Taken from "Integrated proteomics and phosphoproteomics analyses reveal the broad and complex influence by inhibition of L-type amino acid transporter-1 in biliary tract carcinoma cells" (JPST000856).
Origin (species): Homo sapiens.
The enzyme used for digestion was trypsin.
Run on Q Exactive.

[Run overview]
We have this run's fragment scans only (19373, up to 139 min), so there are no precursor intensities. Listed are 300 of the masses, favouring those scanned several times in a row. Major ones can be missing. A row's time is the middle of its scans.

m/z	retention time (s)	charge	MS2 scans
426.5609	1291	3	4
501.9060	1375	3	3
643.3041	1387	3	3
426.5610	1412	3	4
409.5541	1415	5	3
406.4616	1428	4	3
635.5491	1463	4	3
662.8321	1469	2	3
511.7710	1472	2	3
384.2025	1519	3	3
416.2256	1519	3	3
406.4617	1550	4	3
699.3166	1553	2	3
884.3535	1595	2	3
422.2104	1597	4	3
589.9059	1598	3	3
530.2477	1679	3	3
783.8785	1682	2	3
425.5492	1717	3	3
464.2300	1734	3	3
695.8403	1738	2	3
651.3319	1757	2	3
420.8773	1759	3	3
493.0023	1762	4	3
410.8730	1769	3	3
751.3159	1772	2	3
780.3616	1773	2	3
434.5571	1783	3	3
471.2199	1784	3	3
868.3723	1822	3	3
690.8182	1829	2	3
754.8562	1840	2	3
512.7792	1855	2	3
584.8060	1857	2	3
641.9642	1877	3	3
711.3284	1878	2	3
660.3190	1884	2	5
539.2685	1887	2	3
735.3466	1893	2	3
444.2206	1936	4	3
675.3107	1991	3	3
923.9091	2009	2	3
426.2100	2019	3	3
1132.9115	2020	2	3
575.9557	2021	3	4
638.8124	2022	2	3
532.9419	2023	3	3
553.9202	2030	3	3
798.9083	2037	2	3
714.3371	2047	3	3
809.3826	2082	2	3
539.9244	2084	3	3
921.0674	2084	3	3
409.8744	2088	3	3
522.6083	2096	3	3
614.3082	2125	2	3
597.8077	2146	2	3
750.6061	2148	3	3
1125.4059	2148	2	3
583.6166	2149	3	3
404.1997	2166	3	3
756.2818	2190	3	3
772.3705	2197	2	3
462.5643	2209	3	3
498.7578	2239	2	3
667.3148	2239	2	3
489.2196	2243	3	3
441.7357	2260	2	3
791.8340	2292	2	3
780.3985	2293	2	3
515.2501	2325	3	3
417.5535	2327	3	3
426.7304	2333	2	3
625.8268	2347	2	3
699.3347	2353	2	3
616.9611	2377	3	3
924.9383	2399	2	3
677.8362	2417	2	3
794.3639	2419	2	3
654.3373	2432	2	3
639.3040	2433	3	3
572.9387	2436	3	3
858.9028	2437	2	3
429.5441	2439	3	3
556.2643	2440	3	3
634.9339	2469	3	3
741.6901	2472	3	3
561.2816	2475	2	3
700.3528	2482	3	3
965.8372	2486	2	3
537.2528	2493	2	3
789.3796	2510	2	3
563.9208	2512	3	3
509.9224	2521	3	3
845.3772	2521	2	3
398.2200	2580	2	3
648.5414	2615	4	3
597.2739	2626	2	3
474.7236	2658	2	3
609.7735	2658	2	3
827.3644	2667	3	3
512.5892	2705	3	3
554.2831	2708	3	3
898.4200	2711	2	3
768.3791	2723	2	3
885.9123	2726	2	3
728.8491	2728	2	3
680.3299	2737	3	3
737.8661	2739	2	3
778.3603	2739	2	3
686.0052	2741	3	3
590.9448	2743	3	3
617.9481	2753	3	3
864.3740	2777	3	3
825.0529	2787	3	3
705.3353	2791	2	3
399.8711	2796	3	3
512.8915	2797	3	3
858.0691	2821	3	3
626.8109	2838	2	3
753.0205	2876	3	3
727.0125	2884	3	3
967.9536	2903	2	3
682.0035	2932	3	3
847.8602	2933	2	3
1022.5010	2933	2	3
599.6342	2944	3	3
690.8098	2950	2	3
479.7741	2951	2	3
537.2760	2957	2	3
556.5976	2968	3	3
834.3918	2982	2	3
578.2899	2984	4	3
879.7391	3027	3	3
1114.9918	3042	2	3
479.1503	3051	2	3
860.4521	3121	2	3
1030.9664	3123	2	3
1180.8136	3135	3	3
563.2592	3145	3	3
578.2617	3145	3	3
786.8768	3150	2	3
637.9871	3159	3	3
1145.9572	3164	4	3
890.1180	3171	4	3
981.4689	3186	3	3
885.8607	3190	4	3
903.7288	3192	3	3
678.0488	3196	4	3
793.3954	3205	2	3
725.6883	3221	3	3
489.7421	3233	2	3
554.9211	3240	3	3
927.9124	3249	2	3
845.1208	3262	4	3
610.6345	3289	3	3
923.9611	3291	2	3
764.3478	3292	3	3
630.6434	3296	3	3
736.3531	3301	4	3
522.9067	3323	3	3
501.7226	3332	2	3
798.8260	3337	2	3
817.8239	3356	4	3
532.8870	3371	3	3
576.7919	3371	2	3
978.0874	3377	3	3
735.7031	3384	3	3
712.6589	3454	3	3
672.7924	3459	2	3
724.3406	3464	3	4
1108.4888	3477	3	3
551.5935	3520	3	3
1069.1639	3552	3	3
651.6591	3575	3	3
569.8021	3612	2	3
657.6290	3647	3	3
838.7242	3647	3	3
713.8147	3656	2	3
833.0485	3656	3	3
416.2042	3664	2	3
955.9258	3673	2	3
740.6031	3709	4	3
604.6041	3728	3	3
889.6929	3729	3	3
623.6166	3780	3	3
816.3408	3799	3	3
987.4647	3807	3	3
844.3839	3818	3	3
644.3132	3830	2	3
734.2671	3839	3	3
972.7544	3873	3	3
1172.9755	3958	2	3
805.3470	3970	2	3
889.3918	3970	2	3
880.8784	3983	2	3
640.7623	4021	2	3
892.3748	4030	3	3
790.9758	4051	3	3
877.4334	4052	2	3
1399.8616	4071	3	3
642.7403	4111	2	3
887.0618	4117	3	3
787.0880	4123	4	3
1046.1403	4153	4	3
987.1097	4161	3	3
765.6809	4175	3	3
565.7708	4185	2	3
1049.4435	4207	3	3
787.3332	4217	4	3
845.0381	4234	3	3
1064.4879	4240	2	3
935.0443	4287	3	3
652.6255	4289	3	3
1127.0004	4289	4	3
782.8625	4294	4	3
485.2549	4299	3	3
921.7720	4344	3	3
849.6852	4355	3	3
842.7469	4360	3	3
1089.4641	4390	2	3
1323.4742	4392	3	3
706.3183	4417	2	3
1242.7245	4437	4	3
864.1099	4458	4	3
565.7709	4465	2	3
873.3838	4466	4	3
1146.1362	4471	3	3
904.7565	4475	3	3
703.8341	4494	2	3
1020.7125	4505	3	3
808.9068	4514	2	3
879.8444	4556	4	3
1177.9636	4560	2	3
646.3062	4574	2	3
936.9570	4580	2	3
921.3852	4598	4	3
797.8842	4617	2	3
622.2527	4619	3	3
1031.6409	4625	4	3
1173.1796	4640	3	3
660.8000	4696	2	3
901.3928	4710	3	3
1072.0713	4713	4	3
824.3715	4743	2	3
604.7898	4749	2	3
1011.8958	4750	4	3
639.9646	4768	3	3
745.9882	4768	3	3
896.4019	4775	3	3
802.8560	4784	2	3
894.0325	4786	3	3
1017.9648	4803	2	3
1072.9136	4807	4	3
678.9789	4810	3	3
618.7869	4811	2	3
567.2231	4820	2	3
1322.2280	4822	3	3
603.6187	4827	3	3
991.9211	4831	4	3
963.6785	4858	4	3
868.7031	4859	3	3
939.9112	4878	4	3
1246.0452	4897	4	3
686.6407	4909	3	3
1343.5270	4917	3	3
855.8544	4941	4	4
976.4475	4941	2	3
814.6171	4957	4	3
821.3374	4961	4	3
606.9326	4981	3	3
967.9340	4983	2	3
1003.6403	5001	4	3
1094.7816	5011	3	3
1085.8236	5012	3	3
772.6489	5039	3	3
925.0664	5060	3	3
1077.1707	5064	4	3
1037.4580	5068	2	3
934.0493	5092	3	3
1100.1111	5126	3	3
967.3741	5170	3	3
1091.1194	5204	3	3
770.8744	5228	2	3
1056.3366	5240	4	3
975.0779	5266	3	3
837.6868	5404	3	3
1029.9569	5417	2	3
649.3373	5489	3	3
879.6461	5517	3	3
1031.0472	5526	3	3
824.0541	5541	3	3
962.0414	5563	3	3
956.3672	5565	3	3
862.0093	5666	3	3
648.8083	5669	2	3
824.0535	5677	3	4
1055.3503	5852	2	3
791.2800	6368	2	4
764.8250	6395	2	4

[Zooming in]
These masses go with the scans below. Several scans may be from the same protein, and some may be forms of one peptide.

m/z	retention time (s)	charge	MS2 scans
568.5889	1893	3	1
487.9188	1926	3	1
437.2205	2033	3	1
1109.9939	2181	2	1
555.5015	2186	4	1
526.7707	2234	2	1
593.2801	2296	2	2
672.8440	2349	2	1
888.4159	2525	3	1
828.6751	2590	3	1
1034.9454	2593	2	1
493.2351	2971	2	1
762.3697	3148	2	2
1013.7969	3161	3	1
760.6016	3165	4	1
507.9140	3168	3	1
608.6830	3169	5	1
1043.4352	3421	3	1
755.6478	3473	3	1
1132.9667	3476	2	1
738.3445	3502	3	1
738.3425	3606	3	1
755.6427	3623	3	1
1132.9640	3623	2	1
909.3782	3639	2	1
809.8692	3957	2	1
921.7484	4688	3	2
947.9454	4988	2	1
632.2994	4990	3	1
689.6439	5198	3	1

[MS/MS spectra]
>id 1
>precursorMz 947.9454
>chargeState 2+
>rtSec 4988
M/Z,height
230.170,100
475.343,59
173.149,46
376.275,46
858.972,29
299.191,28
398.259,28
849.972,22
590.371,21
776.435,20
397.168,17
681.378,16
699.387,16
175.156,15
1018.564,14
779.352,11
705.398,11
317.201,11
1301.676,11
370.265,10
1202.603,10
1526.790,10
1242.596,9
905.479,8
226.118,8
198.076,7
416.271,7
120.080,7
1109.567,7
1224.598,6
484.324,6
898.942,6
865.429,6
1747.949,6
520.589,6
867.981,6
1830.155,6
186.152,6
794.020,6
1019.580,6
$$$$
Best hit: [TMT6plex]-S[Phospho]VVS[Phospho]DLEADDVK[TMT6plex]
Conf.: 99%
Not ruled out: none found
Interpreted peaks:
- 376.275: y1
- 475.343: y2
- 590.371: y3
- 705.398: y4
- 776.435: y5
- 905.479: y6
- 1018.564: y7
- 397.168: b1
- 1202.603: y9-H3PO4
- 1301.676: y10-H3PO4
- 398.259: b2-H3PO4
- 779.352: b5-H3PO4
- 230.170: whole tag

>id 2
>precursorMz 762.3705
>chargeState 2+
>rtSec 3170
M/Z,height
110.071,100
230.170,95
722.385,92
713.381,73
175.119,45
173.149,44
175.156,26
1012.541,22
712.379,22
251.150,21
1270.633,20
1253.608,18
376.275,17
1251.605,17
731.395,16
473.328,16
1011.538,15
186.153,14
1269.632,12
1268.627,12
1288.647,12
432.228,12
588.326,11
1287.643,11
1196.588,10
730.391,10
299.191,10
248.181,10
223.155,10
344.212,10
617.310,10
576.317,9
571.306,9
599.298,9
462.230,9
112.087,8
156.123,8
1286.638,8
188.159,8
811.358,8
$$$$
Best hit: [TMT6plex]-S[Phospho]DNALHLASER with an M+2 precursor
Conf.: 60%
Not ruled out: [TMT6plex]-SDNALHLAS[Phospho]ER with an M+2 precursor - 15%
The peaks do not settle the modification site.
Interpreted peaks, assuming the first:
- 175.119: y1
- 462.230: y4
- 712.379: y6
- 599.298: b4-H3PO4
- 110.071: imm. H
- 112.087: imm. R-NH3
- 230.170: whole tag
- 713.381: y6 iso1

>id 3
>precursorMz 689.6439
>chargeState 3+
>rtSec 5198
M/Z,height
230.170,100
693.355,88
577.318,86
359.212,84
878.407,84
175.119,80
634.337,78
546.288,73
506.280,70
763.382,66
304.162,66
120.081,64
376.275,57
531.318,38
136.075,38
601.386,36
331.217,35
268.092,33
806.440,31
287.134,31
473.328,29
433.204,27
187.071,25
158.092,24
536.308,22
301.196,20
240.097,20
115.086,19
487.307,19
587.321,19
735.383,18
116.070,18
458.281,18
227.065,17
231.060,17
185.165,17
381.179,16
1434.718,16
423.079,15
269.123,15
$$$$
Best hit: [TMT6plex]-EFAGEDTS[Phospho]DLFLEER
Conf.: 75%
Not ruled out: [TMT6plex]-EFAGEDT[Phospho]SDLFLEER - 20%
The peaks do not settle the modification site.
Interpreted peaks, assuming the first:
- 175.119: y1
- 304.162: y2
- 433.204: y3
- 546.288: y4
- 693.355: y5
- 806.440: y6
- 359.212: b1
- 506.280: b2
- 577.318: b3
- 634.337: b4
- 763.382: b5
- 878.407: b6
- 158.092: y1-NH3
- 287.134: y2-NH3
- 331.217: a1
- 735.383: a5
- 187.071: int GE
- 120.081: imm. F
- 230.170: whole tag

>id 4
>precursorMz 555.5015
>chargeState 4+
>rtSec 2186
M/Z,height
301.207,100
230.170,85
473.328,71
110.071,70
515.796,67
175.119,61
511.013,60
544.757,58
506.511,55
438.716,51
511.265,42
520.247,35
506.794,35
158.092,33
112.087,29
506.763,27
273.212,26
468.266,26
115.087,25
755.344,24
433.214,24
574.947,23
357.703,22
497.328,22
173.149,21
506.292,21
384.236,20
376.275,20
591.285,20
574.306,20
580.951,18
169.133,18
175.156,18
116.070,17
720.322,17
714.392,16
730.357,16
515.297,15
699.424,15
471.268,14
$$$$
Best hit: [TMT6plex]-APVS[Phospho]GSRS[Phospho]PDREASGSGGR
Conf.: 55%
Not ruled out: [TMT6plex]-APVSGS[Phospho]RS[Phospho]PDREASGSGGR - 35%; [TMT6plex]-APVS[Phospho]GS[Phospho]RSPDREASGSGGR - 5%
The peaks do not settle the modification site.
Interpreted peaks, assuming the first:
- 175.119: y1
- 433.214: y5
- 520.247: y6
- 591.285: y7
- 720.322: y8
- 438.716: y9++
- 544.757: y11++
- 301.207: b1
- 497.328: b3
- 158.092: y1-NH3
- 273.212: a1
- 112.087: imm. R-NH3
- 230.170: whole tag

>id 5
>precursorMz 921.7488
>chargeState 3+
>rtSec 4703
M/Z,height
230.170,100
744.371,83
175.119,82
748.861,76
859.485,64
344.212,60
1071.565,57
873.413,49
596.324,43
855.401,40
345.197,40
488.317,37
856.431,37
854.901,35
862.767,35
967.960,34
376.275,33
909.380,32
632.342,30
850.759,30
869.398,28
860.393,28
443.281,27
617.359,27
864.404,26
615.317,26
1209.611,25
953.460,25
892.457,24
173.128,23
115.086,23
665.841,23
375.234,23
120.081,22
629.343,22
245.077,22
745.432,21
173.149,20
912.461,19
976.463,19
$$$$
Best hit: [TMT6plex]-NVGEDELSRES[Phospho]S[Phospho]PDIEEISLR
Conf.: 75%
Not ruled out: [TMT6plex]-NVGEDELS[Phospho]RESS[Phospho]PDIEEISLR - 20%
The peaks do not settle the modification site.
Interpreted peaks, assuming the first:
- 175.119: y1
- 375.234: y3
- 488.317: y4
- 617.359: y5
- 859.485: y7
- 1071.565: y9
- 344.212: b1
- 443.281: b2
- 629.343: b4
- 744.371: b5
- 873.413: b6
- 615.317: b9++
- 855.401: b6-H2O
- 245.077: int ED
- 230.170: whole tag

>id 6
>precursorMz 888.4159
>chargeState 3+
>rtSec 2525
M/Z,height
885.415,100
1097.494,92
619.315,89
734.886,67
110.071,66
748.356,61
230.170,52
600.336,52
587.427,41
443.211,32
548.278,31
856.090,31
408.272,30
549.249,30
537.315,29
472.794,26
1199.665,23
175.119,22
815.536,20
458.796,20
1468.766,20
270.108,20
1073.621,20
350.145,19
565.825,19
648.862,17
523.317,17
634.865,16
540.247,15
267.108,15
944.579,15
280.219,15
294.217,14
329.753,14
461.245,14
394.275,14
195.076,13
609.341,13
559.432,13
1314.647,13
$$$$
Best hit: [TMT6plex]-K[TMT6plex]VEEEGS[Phospho]PGDPDHEASTQGR
Conf.: 99%
Not ruled out: none found
Interpreted peaks:
- 175.119: y1
- 461.245: y4
- 548.278: y5
- 619.315: y6
- 748.356: y7
- 885.415: y8
- 443.211: y8++
- 1097.494: y10
- 549.249: y10++
- 587.427: b1
- 294.217: b1++
- 815.536: b3
- 408.272: b3++
- 944.579: b4
- 472.794: b4++
- 1073.621: b5
- 537.315: b5++
- 565.825: b6++
- 540.247: y10-H2O++
- 1199.665: b7-H3PO4
- 600.336: b7-H3PO4++
- 648.862: b8-H3PO4++
- 1468.766: b10-H3PO4
- 734.886: b10-H3PO4++
- 559.432: a1
- 267.108: int HE
- 270.108: int PGD
- 350.145: int PDH
- 110.071: imm. H
- 230.170: whole tag

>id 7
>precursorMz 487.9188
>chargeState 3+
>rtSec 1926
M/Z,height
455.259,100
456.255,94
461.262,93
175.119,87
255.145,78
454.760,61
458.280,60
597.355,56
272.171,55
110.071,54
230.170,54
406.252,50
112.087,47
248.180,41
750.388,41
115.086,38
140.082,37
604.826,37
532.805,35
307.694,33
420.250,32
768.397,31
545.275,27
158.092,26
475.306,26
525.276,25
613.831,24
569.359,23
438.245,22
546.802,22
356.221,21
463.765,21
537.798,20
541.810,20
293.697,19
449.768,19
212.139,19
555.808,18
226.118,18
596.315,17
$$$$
Best hit: unidentified

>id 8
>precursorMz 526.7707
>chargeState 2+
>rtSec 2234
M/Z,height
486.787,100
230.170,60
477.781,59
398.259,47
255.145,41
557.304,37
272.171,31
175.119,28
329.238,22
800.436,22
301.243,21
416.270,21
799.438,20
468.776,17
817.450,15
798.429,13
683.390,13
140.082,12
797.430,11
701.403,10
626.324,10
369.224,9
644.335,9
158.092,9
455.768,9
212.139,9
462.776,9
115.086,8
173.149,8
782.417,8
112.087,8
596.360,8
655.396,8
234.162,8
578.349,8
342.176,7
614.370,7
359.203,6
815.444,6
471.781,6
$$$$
Best hit: [TMT6plex]-VS[Phospho]PTSPR
Conf.: 98%
Not ruled out: none found
Interpreted peaks:
- 175.119: y1
- 272.171: y2
- 359.203: y3
- 557.304: y5
- 329.238: b1
- 158.092: y1-NH3
- 255.145: y2-NH3
- 342.176: y3-NH3
- 626.324: y6-H3PO4
- 398.259: b2-H3PO4
- 596.360: b4-H3PO4
- 683.390: b5-H3PO4
- 301.243: a1
- 477.781: precursor-H3PO4++
- 112.087: imm. R-NH3
- 230.170: whole tag

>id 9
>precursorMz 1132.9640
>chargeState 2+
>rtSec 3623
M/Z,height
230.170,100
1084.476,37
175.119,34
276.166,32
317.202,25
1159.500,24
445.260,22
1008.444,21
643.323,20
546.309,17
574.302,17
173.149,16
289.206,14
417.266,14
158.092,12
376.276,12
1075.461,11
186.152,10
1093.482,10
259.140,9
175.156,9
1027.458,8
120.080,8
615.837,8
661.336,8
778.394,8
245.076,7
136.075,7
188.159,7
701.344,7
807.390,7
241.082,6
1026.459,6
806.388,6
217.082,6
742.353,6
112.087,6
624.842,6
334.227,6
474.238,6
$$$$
Best hit: [TMT6plex]-SQESYS[Phospho]DMSSQSFSETR
Conf.: 60%
Not ruled out: [TMT6plex]-SQESYSDMSSQSFS[Phospho]ETR - 10%; [TMT6plex]-SQES[Phospho]YSDMSSQSFSETR - 5%; [TMT6plex]-SQESYSDMS[Phospho]SQSFSETR - 5%
The peaks do not settle the modification site.
Interpreted peaks, assuming the first:
- 175.119: y1
- 276.166: y2
- 1159.500: y10
- 317.202: b1
- 445.260: b2
- 574.302: b3
- 661.336: b4
- 158.092: y1-NH3
- 259.140: y2-NH3
- 643.323: b4-H2O
- 806.388: b5-H2O
- 1008.444: b7-H3PO4
- 289.206: a1
- 417.266: a2
- 546.309: a3
- 217.082: int ES
- 112.087: imm. R-NH3
- 120.080: imm. F
- 136.075: imm. Y
- 230.170: whole tag

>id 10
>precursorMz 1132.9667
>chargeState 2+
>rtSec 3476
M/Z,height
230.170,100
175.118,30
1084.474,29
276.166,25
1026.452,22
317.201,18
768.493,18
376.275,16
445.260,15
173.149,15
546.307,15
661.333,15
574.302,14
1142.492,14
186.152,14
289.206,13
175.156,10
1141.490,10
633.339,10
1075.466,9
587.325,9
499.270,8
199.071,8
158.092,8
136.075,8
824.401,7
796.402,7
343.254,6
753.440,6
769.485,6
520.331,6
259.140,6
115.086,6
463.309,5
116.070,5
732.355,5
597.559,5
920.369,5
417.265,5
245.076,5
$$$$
Best hit: [TMT6plex]-SQESYSDMSS[Phospho]QSFSETR
Conf.: 30%
Not ruled out: [TMT6plex]-SQESYSDMS[Phospho]SQSFSETR - 25%; [TMT6plex]-SQESYSDMSSQS[Phospho]FSETR - 25%; [TMT6plex]-SQESYSDMSSQSFS[Phospho]ETR - 15%
The peaks do not settle the modification site.
Interpreted peaks, assuming the first:
- 175.118: y1
- 276.166: y2
- 317.201: b1
- 445.260: b2
- 574.302: b3
- 661.333: b4
- 824.401: b5
- 1026.452: b7
- 158.092: y1-NH3
- 259.140: y2-NH3
- 1141.490: y10-H3PO4
- 289.206: a1
- 417.265: a2
- 546.307: a3
- 633.339: a4
- 796.402: a5
- 136.075: imm. Y
- 230.170: whole tag

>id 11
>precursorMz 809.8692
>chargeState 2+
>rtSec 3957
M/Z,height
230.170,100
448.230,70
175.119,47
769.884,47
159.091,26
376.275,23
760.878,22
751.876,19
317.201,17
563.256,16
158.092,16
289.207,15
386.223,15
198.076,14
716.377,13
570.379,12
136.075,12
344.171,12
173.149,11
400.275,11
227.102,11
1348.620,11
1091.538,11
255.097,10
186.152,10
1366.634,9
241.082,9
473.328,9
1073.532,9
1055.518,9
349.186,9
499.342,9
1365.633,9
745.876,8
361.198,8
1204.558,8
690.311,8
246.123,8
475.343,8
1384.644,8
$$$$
Best hit: [TMT6plex]-SS[Phospho]TQTLEDSWR
Conf.: 50%
Not ruled out: [TMT6plex]-SSTQT[Phospho]LEDSWR - 40%; [TMT6plex]-SST[Phospho]QTLEDSWR - 10%
The peaks do not settle the modification site.
Interpreted peaks, assuming the first:
- 175.119: y1
- 361.198: y2
- 448.230: y3
- 563.256: y4
- 317.201: b1
- 158.092: y1-NH3
- 344.171: y2-NH3
- 1204.558: y10-H3PO4
- 386.223: b2-H3PO4
- 716.377: b5-H3PO4
- 1073.532: b8-H3PO4
- 289.207: a1
- 760.878: precursor-H3PO4++
- 159.091: imm. W
- 230.170: whole tag

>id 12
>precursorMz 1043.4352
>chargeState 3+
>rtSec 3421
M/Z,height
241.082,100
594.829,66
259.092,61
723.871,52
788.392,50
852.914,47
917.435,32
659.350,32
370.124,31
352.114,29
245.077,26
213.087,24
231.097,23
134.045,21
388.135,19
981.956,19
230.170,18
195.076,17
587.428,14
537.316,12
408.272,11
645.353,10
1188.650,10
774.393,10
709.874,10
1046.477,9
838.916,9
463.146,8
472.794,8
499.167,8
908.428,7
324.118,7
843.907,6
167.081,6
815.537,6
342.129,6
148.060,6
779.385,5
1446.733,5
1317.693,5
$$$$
Best hit: [TMT6plex]-K[TMT6plex]VEEEDEEEEEEEEEEEEEED
Conf.: 99%
Not ruled out: none found
Interpreted peaks:
- 134.045: y1
- 587.428: b1
- 815.537: b3
- 408.272: b3++
- 472.794: b4++
- 537.316: b5++
- 1188.650: b6
- 594.829: b6++
- 1317.693: b7
- 659.350: b7++
- 1446.733: b8
- 723.871: b8++
- 788.392: b9++
- 852.914: b10++
- 917.435: b11++
- 981.956: b12++
- 1046.477: b13++
- 245.077: y2-H2O
- 779.385: b9-H2O++
- 843.907: b10-H2O++
- 908.428: b11-H2O++
- 231.097: int EE-CO
- 241.082: int EE-H2O
- 259.092: int EE
- 370.124: int EEE-H2O
- 388.135: int EEE
- 230.170: whole tag

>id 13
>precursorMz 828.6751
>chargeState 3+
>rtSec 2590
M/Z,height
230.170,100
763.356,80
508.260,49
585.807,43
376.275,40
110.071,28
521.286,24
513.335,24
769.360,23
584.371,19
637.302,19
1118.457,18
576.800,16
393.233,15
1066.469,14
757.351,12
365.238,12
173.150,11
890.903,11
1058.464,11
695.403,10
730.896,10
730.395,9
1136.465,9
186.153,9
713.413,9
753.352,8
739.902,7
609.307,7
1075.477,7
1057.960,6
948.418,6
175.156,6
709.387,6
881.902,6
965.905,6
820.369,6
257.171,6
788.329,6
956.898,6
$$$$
Best hit: [TMT6plex]-YDEGS[Phospho]GGS[Phospho]GDEGRDEAHK[TMT6plex]
Conf.: 99%
Not ruled out: none found
Interpreted peaks:
- 376.275: y1
- 513.335: y2
- 257.171: y2++
- 584.371: y3
- 713.413: y4
- 521.286: y7++
- 585.807: y8++
- 393.233: b1
- 508.260: b2
- 637.302: b3
- 695.403: y4-H2O
- 576.800: y8-H2O++
- 820.369: b6-H3PO4
- 365.238: a1
- 609.307: a3
- 110.071: imm. H
- 230.170: whole tag

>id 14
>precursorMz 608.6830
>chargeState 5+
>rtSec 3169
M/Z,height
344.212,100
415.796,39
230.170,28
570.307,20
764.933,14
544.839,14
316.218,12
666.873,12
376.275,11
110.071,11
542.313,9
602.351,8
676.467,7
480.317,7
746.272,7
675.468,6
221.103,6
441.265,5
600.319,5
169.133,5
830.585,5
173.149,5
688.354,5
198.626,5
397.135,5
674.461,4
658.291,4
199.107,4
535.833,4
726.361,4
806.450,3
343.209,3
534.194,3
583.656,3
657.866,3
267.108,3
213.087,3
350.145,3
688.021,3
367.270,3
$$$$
Best hit: [TMT6plex]-NPEPDS[Phospho]DEHT[Phospho]PVEDEEPK[TMT6plex]K[TMT6plex]
Conf.: 99%
Not ruled out: none found
Interpreted peaks:
- 376.275: y1
- 367.270: y2++
- 830.585: y3
- 415.796: y3++
- 480.317: y4++
- 544.839: y5++
- 602.351: y6++
- 666.873: y7++
- 764.933: y9++
- 344.212: b1
- 441.265: b2
- 570.307: b3
- 535.833: y5-H2O++
- 657.866: y7-H2O++
- 806.450: y10-H3PO4++
- 316.218: a1
- 542.313: a3
- 213.087: int PD
- 267.108: int EH
- 110.071: imm. H
- 230.170: whole tag

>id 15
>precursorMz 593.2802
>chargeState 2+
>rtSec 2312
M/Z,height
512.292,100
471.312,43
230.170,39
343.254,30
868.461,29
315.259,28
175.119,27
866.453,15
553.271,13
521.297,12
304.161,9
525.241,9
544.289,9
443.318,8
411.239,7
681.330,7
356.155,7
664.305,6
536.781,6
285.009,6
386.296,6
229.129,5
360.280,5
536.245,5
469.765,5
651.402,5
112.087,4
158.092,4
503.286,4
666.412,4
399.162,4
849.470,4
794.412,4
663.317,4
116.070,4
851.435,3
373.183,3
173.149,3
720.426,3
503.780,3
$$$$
Best hit: [TMT6plex]-IQPM[Oxidation]S[Phospho]ER
Conf.: 99%
Not ruled out: none found
Interpreted peaks:
- 175.119: y1
- 304.161: y2
- 343.254: b1
- 471.312: b2
- 158.092: y1-NH3
- 373.183: y3-H3PO4
- 651.402: b4-CH4SO
- 315.259: a1
- 443.318: a2
- 544.289: precursor-H3PO4++
- 112.087: imm. R-NH3
- 230.170: whole tag

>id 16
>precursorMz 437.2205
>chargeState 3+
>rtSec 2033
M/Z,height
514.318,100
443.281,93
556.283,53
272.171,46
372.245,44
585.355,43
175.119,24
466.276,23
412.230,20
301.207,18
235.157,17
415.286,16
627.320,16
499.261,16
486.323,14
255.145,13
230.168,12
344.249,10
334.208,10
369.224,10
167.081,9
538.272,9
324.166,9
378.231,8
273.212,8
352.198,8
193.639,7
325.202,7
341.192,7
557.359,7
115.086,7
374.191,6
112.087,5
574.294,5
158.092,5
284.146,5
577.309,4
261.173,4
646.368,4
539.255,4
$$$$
Best hit: [TMT6plex]-AAAAAAGSGT[Phospho]PR
Conf.: 95%
Not ruled out: none found
Interpreted peaks:
- 175.119: y1
- 272.171: y2
- 301.207: b1
- 372.245: b2
- 443.281: b3
- 514.318: b4
- 585.355: b5
- 158.092: y1-NH3
- 255.145: y2-NH3
- 412.230: y4-H3PO4
- 499.261: y5-H3PO4
- 556.283: y6-H3PO4
- 627.320: y7-H3PO4
- 273.212: a1
- 344.249: a2
- 415.286: a3
- 486.323: a4
- 557.359: a5
- 112.087: imm. R-NH3
- 230.168: whole tag

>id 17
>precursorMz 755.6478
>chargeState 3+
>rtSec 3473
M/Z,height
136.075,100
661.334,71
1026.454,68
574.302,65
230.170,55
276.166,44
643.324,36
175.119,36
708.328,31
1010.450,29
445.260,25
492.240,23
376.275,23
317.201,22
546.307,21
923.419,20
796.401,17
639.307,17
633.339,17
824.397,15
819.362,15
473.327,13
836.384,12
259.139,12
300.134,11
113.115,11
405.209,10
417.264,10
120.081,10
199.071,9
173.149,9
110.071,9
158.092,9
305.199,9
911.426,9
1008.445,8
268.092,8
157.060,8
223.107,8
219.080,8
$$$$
Best hit: [TMT6plex]-SQESYSDMSSQS[Phospho]FSETR
Conf.: 98%
Not ruled out: none found
Interpreted peaks:
- 175.119: y1
- 276.166: y2
- 405.209: y3
- 492.240: y4
- 639.307: y5
- 317.201: b1
- 445.260: b2
- 574.302: b3
- 661.334: b4
- 824.397: b5
- 911.426: b6
- 1026.454: b7
- 158.092: y1-NH3
- 259.139: y2-NH3
- 708.328: y6-H3PO4
- 836.384: y7-H3PO4
- 923.419: y8-H3PO4
- 1010.450: y9-H3PO4
- 643.324: b4-H2O
- 1008.445: b7-H2O
- 417.264: a2
- 546.307: a3
- 633.339: a4
- 796.401: a5
- 219.080: int MS
- 120.081: imm. F
- 136.075: imm. Y
- 230.170: whole tag

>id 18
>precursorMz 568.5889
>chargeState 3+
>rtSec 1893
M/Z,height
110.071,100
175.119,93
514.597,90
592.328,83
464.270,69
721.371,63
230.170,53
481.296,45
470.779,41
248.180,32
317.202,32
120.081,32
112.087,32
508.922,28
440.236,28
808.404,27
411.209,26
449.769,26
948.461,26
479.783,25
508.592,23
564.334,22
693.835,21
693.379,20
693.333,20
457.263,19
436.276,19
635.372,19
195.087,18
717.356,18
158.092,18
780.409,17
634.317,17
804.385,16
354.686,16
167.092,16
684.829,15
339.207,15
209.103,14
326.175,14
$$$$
Best hit: [TMT6plex]-SFQESM[Oxidation]GHGS[Phospho]RR
Conf.: 99%
Not ruled out: none found
Interpreted peaks:
- 175.119: y1
- 317.202: b1
- 464.270: b2
- 592.328: b3
- 721.371: b4
- 808.404: b5
- 158.092: y1-NH3
- 457.263: y4-H3PO4
- 326.175: y6-H3PO4++
- 948.461: b7-CH4SO
- 436.276: a2
- 564.334: a3
- 693.379: a4
- 780.409: a5
- 167.092: int GH-CO
- 195.087: int GH
- 110.071: imm. H
- 112.087: imm. R-NH3
- 120.081: imm. F
- 230.170: whole tag

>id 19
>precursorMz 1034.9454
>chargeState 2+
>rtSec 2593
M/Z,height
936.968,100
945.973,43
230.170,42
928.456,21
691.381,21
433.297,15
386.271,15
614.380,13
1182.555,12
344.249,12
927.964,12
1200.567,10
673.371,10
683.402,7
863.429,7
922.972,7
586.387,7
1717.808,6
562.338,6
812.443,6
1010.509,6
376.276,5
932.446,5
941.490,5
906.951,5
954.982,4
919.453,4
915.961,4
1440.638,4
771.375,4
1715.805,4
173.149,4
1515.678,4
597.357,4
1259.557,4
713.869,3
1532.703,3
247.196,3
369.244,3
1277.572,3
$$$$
Best hit: [TMT6plex]-RVES[Phospho]EES[Phospho]GDEEGK[TMT6plex]
Conf.: 99%
Not ruled out: none found
Interpreted peaks:
- 376.276: y1
- 433.297: y2
- 562.338: y3
- 691.381: y4
- 863.429: y6
- 386.271: b1
- 614.380: b3
- 673.371: y4-H2O
- 932.446: y7-H3PO4
- 597.357: b3-NH3
- 683.402: b4-H3PO4
- 812.443: b5-H3PO4
- 941.490: b6-H3PO4
- 586.387: a3
- 230.170: whole tag

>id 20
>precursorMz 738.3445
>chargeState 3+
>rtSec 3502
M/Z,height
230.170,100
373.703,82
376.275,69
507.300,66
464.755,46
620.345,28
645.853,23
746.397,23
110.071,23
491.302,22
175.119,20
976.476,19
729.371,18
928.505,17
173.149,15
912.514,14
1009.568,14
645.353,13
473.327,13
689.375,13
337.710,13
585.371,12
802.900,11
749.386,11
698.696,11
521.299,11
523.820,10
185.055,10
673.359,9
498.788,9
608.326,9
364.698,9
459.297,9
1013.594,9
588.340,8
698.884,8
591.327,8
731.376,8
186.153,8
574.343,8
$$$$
Best hit: [TMT6plex]-RASSDLS[Phospho]IASS[Phospho]EEDK[TMT6plex]
Conf.: 65%
Not ruled out: [TMT6plex]-RASSDLS[Phospho]IAS[Phospho]SEEDK[TMT6plex] - 30%
The peaks do not settle the modification site.
Interpreted peaks, assuming the first:
- 376.275: y1
- 491.302: y2
- 620.345: y3
- 749.386: y4
- 746.397: b5
- 373.703: b5++
- 731.376: y4-H2O
- 976.476: y7-H3PO4
- 729.371: b5-NH3
- 364.698: b5-H2O++
- 928.505: b7-H3PO4
- 464.755: b7-H3PO4++
- 521.299: b8-H3PO4++
- 230.170: whole tag

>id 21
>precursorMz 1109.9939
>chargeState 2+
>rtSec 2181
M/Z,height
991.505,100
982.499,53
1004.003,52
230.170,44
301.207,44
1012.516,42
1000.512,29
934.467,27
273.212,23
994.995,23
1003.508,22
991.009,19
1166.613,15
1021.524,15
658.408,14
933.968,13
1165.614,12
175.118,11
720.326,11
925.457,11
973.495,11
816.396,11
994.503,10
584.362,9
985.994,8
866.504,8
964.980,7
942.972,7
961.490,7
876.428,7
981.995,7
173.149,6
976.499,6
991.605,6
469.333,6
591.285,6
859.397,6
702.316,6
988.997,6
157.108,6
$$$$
Best hit: [TMT6plex]-APVSGS[Phospho]RS[Phospho]PDREASGSGGR
Conf.: 75%
Not ruled out: [TMT6plex]-APVS[Phospho]GSRS[Phospho]PDREASGSGGR - 10%
The peaks do not settle the modification site.
Interpreted peaks, assuming the first:
- 175.118: y1
- 591.285: y7
- 720.326: y8
- 876.428: y9
- 301.207: b1
- 584.362: b4
- 157.108: y1-H2O
- 702.316: y8-H2O
- 859.397: y9-NH3
- 866.504: b7-H3PO4
- 273.212: a1
- 469.333: a3
- 230.170: whole tag

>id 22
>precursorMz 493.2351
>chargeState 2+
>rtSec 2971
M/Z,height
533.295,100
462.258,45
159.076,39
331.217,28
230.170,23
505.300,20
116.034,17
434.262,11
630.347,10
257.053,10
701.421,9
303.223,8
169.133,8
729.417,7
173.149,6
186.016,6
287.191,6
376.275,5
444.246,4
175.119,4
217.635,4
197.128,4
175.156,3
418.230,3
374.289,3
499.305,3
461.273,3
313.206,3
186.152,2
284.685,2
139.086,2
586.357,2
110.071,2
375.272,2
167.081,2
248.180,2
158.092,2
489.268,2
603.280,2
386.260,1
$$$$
Best hit: [TMT6plex]-TMAPVAS[Phospho]
Conf.: 99%
Not ruled out: none found
Interpreted peaks:
- 186.016: y1
- 257.053: y2
- 331.217: b1
- 462.258: b2
- 533.295: b3
- 630.347: b4
- 729.417: b5
- 159.076: y2-H3PO4
- 303.223: a1
- 434.262: a2
- 505.300: a3
- 701.421: a5
- 444.246: precursor-H3PO4++
- 169.133: int PV-CO
- 197.128: int PV
- 230.170: whole tag

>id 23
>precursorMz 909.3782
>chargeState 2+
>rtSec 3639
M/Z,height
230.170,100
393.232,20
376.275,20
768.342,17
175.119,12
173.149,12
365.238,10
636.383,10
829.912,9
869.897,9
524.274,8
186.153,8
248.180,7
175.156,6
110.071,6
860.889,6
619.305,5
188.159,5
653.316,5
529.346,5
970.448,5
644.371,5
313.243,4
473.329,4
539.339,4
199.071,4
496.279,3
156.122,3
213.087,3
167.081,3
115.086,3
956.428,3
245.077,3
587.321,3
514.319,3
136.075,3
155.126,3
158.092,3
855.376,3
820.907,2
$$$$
Best hit: [TMT6plex]-YMEDSTY[Phospho]Y[Phospho]K[TMT6plex]
Conf.: 85%
Not ruled out: [TMT6plex]-YMEDST[Phospho]YY[Phospho]K[TMT6plex] - 5%; [TMT6plex]-YMEDST[Phospho]Y[Phospho]YK[TMT6plex] - 5%
The peaks do not settle the modification site.
Interpreted peaks, assuming the first:
- 376.275: y1
- 619.305: y2
- 393.232: b1
- 524.274: b2
- 653.316: b3
- 768.342: b4
- 855.376: b5
- 956.428: b6
- 365.238: a1
- 496.279: a2
- 136.075: imm. Y
- 230.170: whole tag

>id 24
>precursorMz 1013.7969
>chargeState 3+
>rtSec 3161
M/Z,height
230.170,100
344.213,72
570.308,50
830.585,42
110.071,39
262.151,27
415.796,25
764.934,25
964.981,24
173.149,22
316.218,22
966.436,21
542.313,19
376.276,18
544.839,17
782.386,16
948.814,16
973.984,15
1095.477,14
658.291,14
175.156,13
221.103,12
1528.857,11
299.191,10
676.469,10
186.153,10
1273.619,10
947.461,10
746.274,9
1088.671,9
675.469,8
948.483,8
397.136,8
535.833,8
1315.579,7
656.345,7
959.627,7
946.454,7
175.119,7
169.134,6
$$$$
The same neutral mass as scan 14, in a different charge state and at about the same time. Recurring here: scan 14's b1, b3, y1, y3, y3++, y5++ and y9++.
Best hit: [TMT6plex]-NPEPDS[Phospho]DEHT[Phospho]PVEDEEPK[TMT6plex]K[TMT6plex]
Conf.: 99%
Not ruled out: none found
Interpreted peaks:
- 376.276: y1
- 830.585: y3
- 415.796: y3++
- 959.627: y4
- 1088.671: y5
- 544.839: y5++
- 1528.857: y9
- 764.934: y9++
- 344.213: b1
- 570.308: b3
- 782.386: b5
- 535.833: y5-H2O++
- 966.436: b7-H3PO4
- 1095.477: b8-H3PO4
- 316.218: a1
- 542.313: a3
- 110.071: imm. H
- 230.170: whole tag

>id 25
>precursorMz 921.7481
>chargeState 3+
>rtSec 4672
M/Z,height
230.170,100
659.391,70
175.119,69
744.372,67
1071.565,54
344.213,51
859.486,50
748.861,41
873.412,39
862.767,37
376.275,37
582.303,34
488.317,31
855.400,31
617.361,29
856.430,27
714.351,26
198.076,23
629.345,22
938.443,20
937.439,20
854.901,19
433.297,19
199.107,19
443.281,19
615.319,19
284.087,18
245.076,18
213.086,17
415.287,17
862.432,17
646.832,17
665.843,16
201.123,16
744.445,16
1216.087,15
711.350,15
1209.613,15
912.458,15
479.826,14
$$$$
Best hit: [TMT6plex]-NVGEDELSRES[Phospho]S[Phospho]PDIEEISLR
Conf.: 85%
Not ruled out: [TMT6plex]-NVGEDELS[Phospho]RESS[Phospho]PDIEEISLR - 15%
The peaks do not settle the modification site.
Interpreted peaks, assuming the first:
- 175.119: y1
- 488.317: y4
- 617.361: y5
- 859.486: y7
- 1071.565: y9
- 344.213: b1
- 443.281: b2
- 629.345: b4
- 744.372: b5
- 873.412: b6
- 615.319: b9++
- 855.400: b6-H2O
- 714.351: b11-H3PO4++
- 415.287: a2
- 201.123: int LS
- 213.086: int PD
- 245.076: int ED
- 230.170: whole tag

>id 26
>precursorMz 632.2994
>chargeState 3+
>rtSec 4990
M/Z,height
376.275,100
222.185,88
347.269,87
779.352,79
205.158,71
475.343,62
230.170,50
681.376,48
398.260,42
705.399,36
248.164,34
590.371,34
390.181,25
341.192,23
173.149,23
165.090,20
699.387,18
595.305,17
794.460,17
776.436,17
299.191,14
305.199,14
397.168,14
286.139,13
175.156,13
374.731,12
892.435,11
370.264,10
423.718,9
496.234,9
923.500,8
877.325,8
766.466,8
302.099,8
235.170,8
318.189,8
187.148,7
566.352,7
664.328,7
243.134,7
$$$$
Same neutral mass as scan 1, at another charge and at about the same time. The peaks in common include scan 1's b1, y1, y2, y3, y4 and y5.
Best hit: [TMT6plex]-S[Phospho]VVS[Phospho]DLEADDVK[TMT6plex]
Conf.: 99%
Not ruled out: none found
Interpreted peaks:
- 376.275: y1
- 475.343: y2
- 590.371: y3
- 705.399: y4
- 776.436: y5
- 397.168: b1
- 496.234: b2
- 595.305: b3
- 877.325: b5
- 398.260: b2-H3PO4
- 664.328: b4-H3PO4
- 779.352: b5-H3PO4
- 892.435: b6-H3PO4
- 243.134: int LE
- 302.099: int ADD
- 230.170: whole tag

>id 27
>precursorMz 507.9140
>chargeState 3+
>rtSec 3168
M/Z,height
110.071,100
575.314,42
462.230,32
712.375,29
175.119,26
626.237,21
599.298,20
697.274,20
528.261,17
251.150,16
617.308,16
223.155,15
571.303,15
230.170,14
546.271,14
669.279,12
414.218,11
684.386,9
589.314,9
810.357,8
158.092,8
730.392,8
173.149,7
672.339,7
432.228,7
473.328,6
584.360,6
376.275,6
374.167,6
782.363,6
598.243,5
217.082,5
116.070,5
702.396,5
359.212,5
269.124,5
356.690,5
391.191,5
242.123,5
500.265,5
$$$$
Best hit: [TMT6plex]-S[Phospho]DNALHLASER
Conf.: 99%
Not ruled out: none found
Interpreted peaks:
- 175.119: y1
- 391.191: y3
- 462.230: y4
- 575.314: y5
- 712.375: y6
- 356.690: y6++
- 626.237: b3
- 697.274: b4
- 810.357: b5
- 158.092: y1-NH3
- 374.167: y3-NH3
- 414.218: b2-H3PO4
- 528.261: b3-H3PO4
- 599.298: b4-H3PO4
- 598.243: a3
- 669.279: a4
- 782.363: a5
- 217.082: int SE
- 223.155: int LH-CO
- 251.150: int LH
- 110.071: imm. H
- 230.170: whole tag

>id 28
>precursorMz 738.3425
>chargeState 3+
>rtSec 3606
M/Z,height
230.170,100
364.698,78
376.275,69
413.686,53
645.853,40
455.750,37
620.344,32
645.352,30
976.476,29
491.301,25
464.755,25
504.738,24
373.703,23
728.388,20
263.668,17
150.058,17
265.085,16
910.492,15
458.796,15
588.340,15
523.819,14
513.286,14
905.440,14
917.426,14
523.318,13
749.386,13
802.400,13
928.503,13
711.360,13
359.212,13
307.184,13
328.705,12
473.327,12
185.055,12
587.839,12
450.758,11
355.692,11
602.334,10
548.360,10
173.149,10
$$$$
Best hit: [TMT6plex]-RAS[Phospho]SDLSIASS[Phospho]EEDK[TMT6plex]
Conf.: 50%
Not ruled out: [TMT6plex]-RAS[Phospho]SDLSIAS[Phospho]SEEDK[TMT6plex] - 25%; [TMT6plex]-RASS[Phospho]DLSIASS[Phospho]EEDK[TMT6plex] - 15%; [TMT6plex]-RASS[Phospho]DLSIAS[Phospho]SEEDK[TMT6plex] - 5%
The peaks do not settle the modification site.
Interpreted peaks, assuming the first:
- 376.275: y1
- 491.301: y2
- 620.344: y3
- 749.386: y4
- 413.686: b5++
- 602.334: y3-H2O
- 905.440: y6-H3PO4
- 976.476: y7-H3PO4
- 263.668: b3-H3PO4++
- 307.184: b4-H3PO4++
- 728.388: b5-H3PO4
- 364.698: b5-H3PO4++
- 928.503: b7-H3PO4
- 464.755: b7-H3PO4++
- 504.738: b7-H2O++
- 230.170: whole tag

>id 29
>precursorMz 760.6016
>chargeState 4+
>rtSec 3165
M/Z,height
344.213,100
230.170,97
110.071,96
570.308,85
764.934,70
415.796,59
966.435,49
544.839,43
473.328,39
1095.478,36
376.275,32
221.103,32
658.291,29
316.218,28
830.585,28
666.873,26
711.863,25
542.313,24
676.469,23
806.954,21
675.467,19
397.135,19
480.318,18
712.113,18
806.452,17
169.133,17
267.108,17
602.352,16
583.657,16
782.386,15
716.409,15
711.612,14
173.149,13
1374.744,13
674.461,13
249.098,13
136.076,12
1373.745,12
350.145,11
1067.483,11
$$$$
The same neutral mass as scan 14, at another charge and at about the same time. Shared peaks include scan 14's y1, y3, y3++, y4++, y5++, y6++, y7++ and y9++.
Best hit: [TMT6plex]-NPEPDS[Phospho]DEHT[Phospho]PVEDEEPK[TMT6plex]K[TMT6plex]
Conf.: 99%
Not ruled out: none found
Interpreted peaks:
- 376.275: y1
- 830.585: y3
- 415.796: y3++
- 480.318: y4++
- 544.839: y5++
- 602.352: y6++
- 666.873: y7++
- 716.409: y8++
- 764.934: y9++
- 344.213: b1
- 570.308: b3
- 782.386: b5
- 806.452: y10-H3PO4++
- 966.435: b7-H3PO4
- 1095.478: b8-H3PO4
- 316.218: a1
- 542.313: a3
- 249.098: int EH-H2O
- 267.108: int EH
- 110.071: imm. H
- 230.170: whole tag
- 806.954: y10-H3PO4++ iso1

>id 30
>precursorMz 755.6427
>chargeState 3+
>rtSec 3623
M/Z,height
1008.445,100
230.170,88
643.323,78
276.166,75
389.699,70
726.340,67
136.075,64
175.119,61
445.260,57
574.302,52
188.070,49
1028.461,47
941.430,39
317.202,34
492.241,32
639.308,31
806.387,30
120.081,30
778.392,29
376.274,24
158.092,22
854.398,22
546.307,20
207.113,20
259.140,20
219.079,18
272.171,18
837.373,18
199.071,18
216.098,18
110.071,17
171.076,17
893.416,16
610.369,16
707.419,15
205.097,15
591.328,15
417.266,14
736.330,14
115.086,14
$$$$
Same precursor as scan 17, but 2 min later. A modification may sit on another residue here, which would move the fragments between the two sites. Recurring here: scan 17's b1, b2, b3, y1, y2, y4 and y5.
Best hit: [TMT6plex]-SQES[Phospho]YSDMSSQSFSETR
Conf.: 75%
Not ruled out: [TMT6plex]-SQESYS[Phospho]DMSSQSFSETR - 25%
The peaks do not settle the modification site.
Interpreted peaks, assuming the first:
- 175.119: y1
- 276.166: y2
- 492.241: y4
- 639.308: y5
- 726.340: y6
- 854.398: y7
- 941.430: y8
- 1028.461: y9
- 317.202: b1
- 445.260: b2
- 574.302: b3
- 158.092: y1-NH3
- 259.140: y2-NH3
- 837.373: y7-NH3
- 643.323: b4-H3PO4
- 806.387: b5-H3PO4
- 893.416: b6-H3PO4
- 1008.445: b7-H3PO4
- 417.266: a2
- 546.307: a3
- 216.098: int SQ
- 219.079: int MS
- 120.081: imm. F
- 136.075: imm. Y
- 230.170: whole tag

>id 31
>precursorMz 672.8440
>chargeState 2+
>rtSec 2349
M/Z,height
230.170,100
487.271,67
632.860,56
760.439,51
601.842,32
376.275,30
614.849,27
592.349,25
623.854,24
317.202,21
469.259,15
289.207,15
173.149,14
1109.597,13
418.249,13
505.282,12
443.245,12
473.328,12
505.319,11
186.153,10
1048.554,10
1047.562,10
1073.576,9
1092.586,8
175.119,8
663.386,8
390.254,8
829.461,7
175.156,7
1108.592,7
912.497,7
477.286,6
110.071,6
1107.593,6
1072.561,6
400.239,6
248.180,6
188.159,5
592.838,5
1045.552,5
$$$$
Best hit: [TMT6plex]-STS[Phospho]PASEK[TMT6plex]
Conf.: 99%
Not ruled out: none found
Interpreted peaks:
- 376.275: y1
- 505.319: y2
- 592.349: y3
- 663.386: y4
- 760.439: y5
- 317.202: b1
- 418.249: b2
- 829.461: y6-H3PO4
- 400.239: b2-H2O
- 487.271: b3-H3PO4
- 289.207: a1
- 390.254: a2
- 623.854: precursor-H3PO4++
- 230.170: whole tag

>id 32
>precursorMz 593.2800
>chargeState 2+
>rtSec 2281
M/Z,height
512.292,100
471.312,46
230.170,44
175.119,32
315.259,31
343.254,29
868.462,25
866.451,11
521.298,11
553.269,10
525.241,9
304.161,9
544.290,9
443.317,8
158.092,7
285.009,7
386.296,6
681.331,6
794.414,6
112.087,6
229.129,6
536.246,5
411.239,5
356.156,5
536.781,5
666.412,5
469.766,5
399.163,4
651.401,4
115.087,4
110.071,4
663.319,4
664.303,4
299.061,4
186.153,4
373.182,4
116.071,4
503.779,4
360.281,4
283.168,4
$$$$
The same precursor as scan 15. Shared peaks include scan 15's b1, b2, y1 and y2.
Best hit: [TMT6plex]-IQPM[Oxidation]S[Phospho]ER
Conf.: 99%
Not ruled out: none found
Interpreted peaks:
- 175.119: y1
- 304.161: y2
- 343.254: b1
- 471.312: b2
- 158.092: y1-NH3
- 373.182: y3-H3PO4
- 651.401: b4-CH4SO
- 315.259: a1
- 443.317: a2
- 544.290: precursor-H3PO4++
- 112.087: imm. R-NH3
- 230.170: whole tag

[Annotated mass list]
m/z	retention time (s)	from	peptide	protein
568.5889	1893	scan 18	[TMT6plex]-SFQESM[Oxidation]GHGS[Phospho]RR	PRICKLE2
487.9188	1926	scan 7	not assigned	-
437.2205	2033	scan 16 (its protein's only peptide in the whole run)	[TMT6plex]-AAAAAAGSGT[Phospho]PR	POLE4 (rests on one peptide)
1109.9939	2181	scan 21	[TMT6plex]-APVSGS[Phospho]RS[Phospho]PDREASGSGGR (site uncertain)	NKAP
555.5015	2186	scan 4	[TMT6plex]-APVS[Phospho]GSRS[Phospho]PDREASGSGGR (site uncertain)	NKAP
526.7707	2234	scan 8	[TMT6plex]-VS[Phospho]PTSPR	AKAP11
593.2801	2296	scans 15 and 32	[TMT6plex]-IQPM[Oxidation]S[Phospho]ER	PRICKLE2
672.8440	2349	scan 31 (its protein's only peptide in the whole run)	[TMT6plex]-STS[Phospho]PASEK[TMT6plex]	ZMYND8 (rests on one peptide)
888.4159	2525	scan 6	[TMT6plex]-K[TMT6plex]VEEEGS[Phospho]PGDPDHEASTQGR	OGFR
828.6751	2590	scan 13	[TMT6plex]-YDEGS[Phospho]GGS[Phospho]GDEGRDEAHK[TMT6plex]	RECQL5
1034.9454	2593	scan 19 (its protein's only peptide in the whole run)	[TMT6plex]-RVES[Phospho]EES[Phospho]GDEEGK[TMT6plex]	PPP1R7 (rests on one peptide)
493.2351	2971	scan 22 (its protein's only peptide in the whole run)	[TMT6plex]-TMAPVAS[Phospho]	RFC2 (rests on one peptide)
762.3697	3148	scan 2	[TMT6plex]-S[Phospho]DNALHLASER with an M+2 precursor (uncertain)	PRICKLE2, if the peptide is right
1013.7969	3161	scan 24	[TMT6plex]-NPEPDS[Phospho]DEHT[Phospho]PVEDEEPK[TMT6plex]K[TMT6plex]	NKAP
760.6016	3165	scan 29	[TMT6plex]-NPEPDS[Phospho]DEHT[Phospho]PVEDEEPK[TMT6plex]K[TMT6plex]	NKAP
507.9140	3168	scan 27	[TMT6plex]-S[Phospho]DNALHLASER	PRICKLE2
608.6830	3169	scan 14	[TMT6plex]-NPEPDS[Phospho]DEHT[Phospho]PVEDEEPK[TMT6plex]K[TMT6plex]	NKAP
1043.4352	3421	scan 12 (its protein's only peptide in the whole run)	[TMT6plex]-K[TMT6plex]VEEEDEEEEEEEEEEEEEED	HMGB3 (rests on one peptide)
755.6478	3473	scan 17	[TMT6plex]-SQESYSDMSSQS[Phospho]FSETR	PRICKLE2
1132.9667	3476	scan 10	[TMT6plex]-SQESYSDMSS[Phospho]QSFSETR (site uncertain)	PRICKLE2
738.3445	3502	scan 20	[TMT6plex]-RASSDLS[Phospho]IASS[Phospho]EEDK[TMT6plex] (site uncertain)	SLK
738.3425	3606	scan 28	[TMT6plex]-RAS[Phospho]SDLSIASS[Phospho]EEDK[TMT6plex] (site uncertain)	SLK
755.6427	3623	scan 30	[TMT6plex]-SQES[Phospho]YSDMSSQSFSETR (site uncertain)	PRICKLE2
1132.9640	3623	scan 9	[TMT6plex]-SQESYS[Phospho]DMSSQSFSETR (uncertain)	PRICKLE2, if the peptide is right
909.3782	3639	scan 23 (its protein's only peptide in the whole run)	[TMT6plex]-YMEDSTY[Phospho]Y[Phospho]K[TMT6plex] (site uncertain)	PTK2 (rests on one peptide)
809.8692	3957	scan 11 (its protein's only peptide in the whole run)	[TMT6plex]-SS[Phospho]TQTLEDSWR (site uncertain)	WWC1 (rests on one peptide)
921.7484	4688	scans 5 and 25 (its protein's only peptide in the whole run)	[TMT6plex]-NVGEDELSRES[Phospho]S[Phospho]PDIEEISLR (site uncertain)	ARMCX4 (rests on one peptide)
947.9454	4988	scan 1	[TMT6plex]-S[Phospho]VVS[Phospho]DLEADDVK[TMT6plex]	TOP2A
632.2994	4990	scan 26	[TMT6plex]-S[Phospho]VVS[Phospho]DLEADDVK[TMT6plex]	TOP2A
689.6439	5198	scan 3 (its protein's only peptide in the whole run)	[TMT6plex]-EFAGEDTS[Phospho]DLFLEER (site uncertain)	XPO1 (rests on one peptide)

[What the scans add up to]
- Scans 4, 14, 21, 24 and 29: 2 peptides of NF-kappa-B-activating protein (NKAP, Q8N5F7). These scans cover residues 2-20 and 152-170 of its 415 residues.
- Scans 10, 15, 17, 18, 27, 30 and 32: 4 peptides of Prickle-like protein 2 (PRICKLE2, Q7Z3G6). These scans cover residues 479-495, 662-668, 695-705 and 731-742 of its 844 residues. Scans 2 and 9 may belong here too.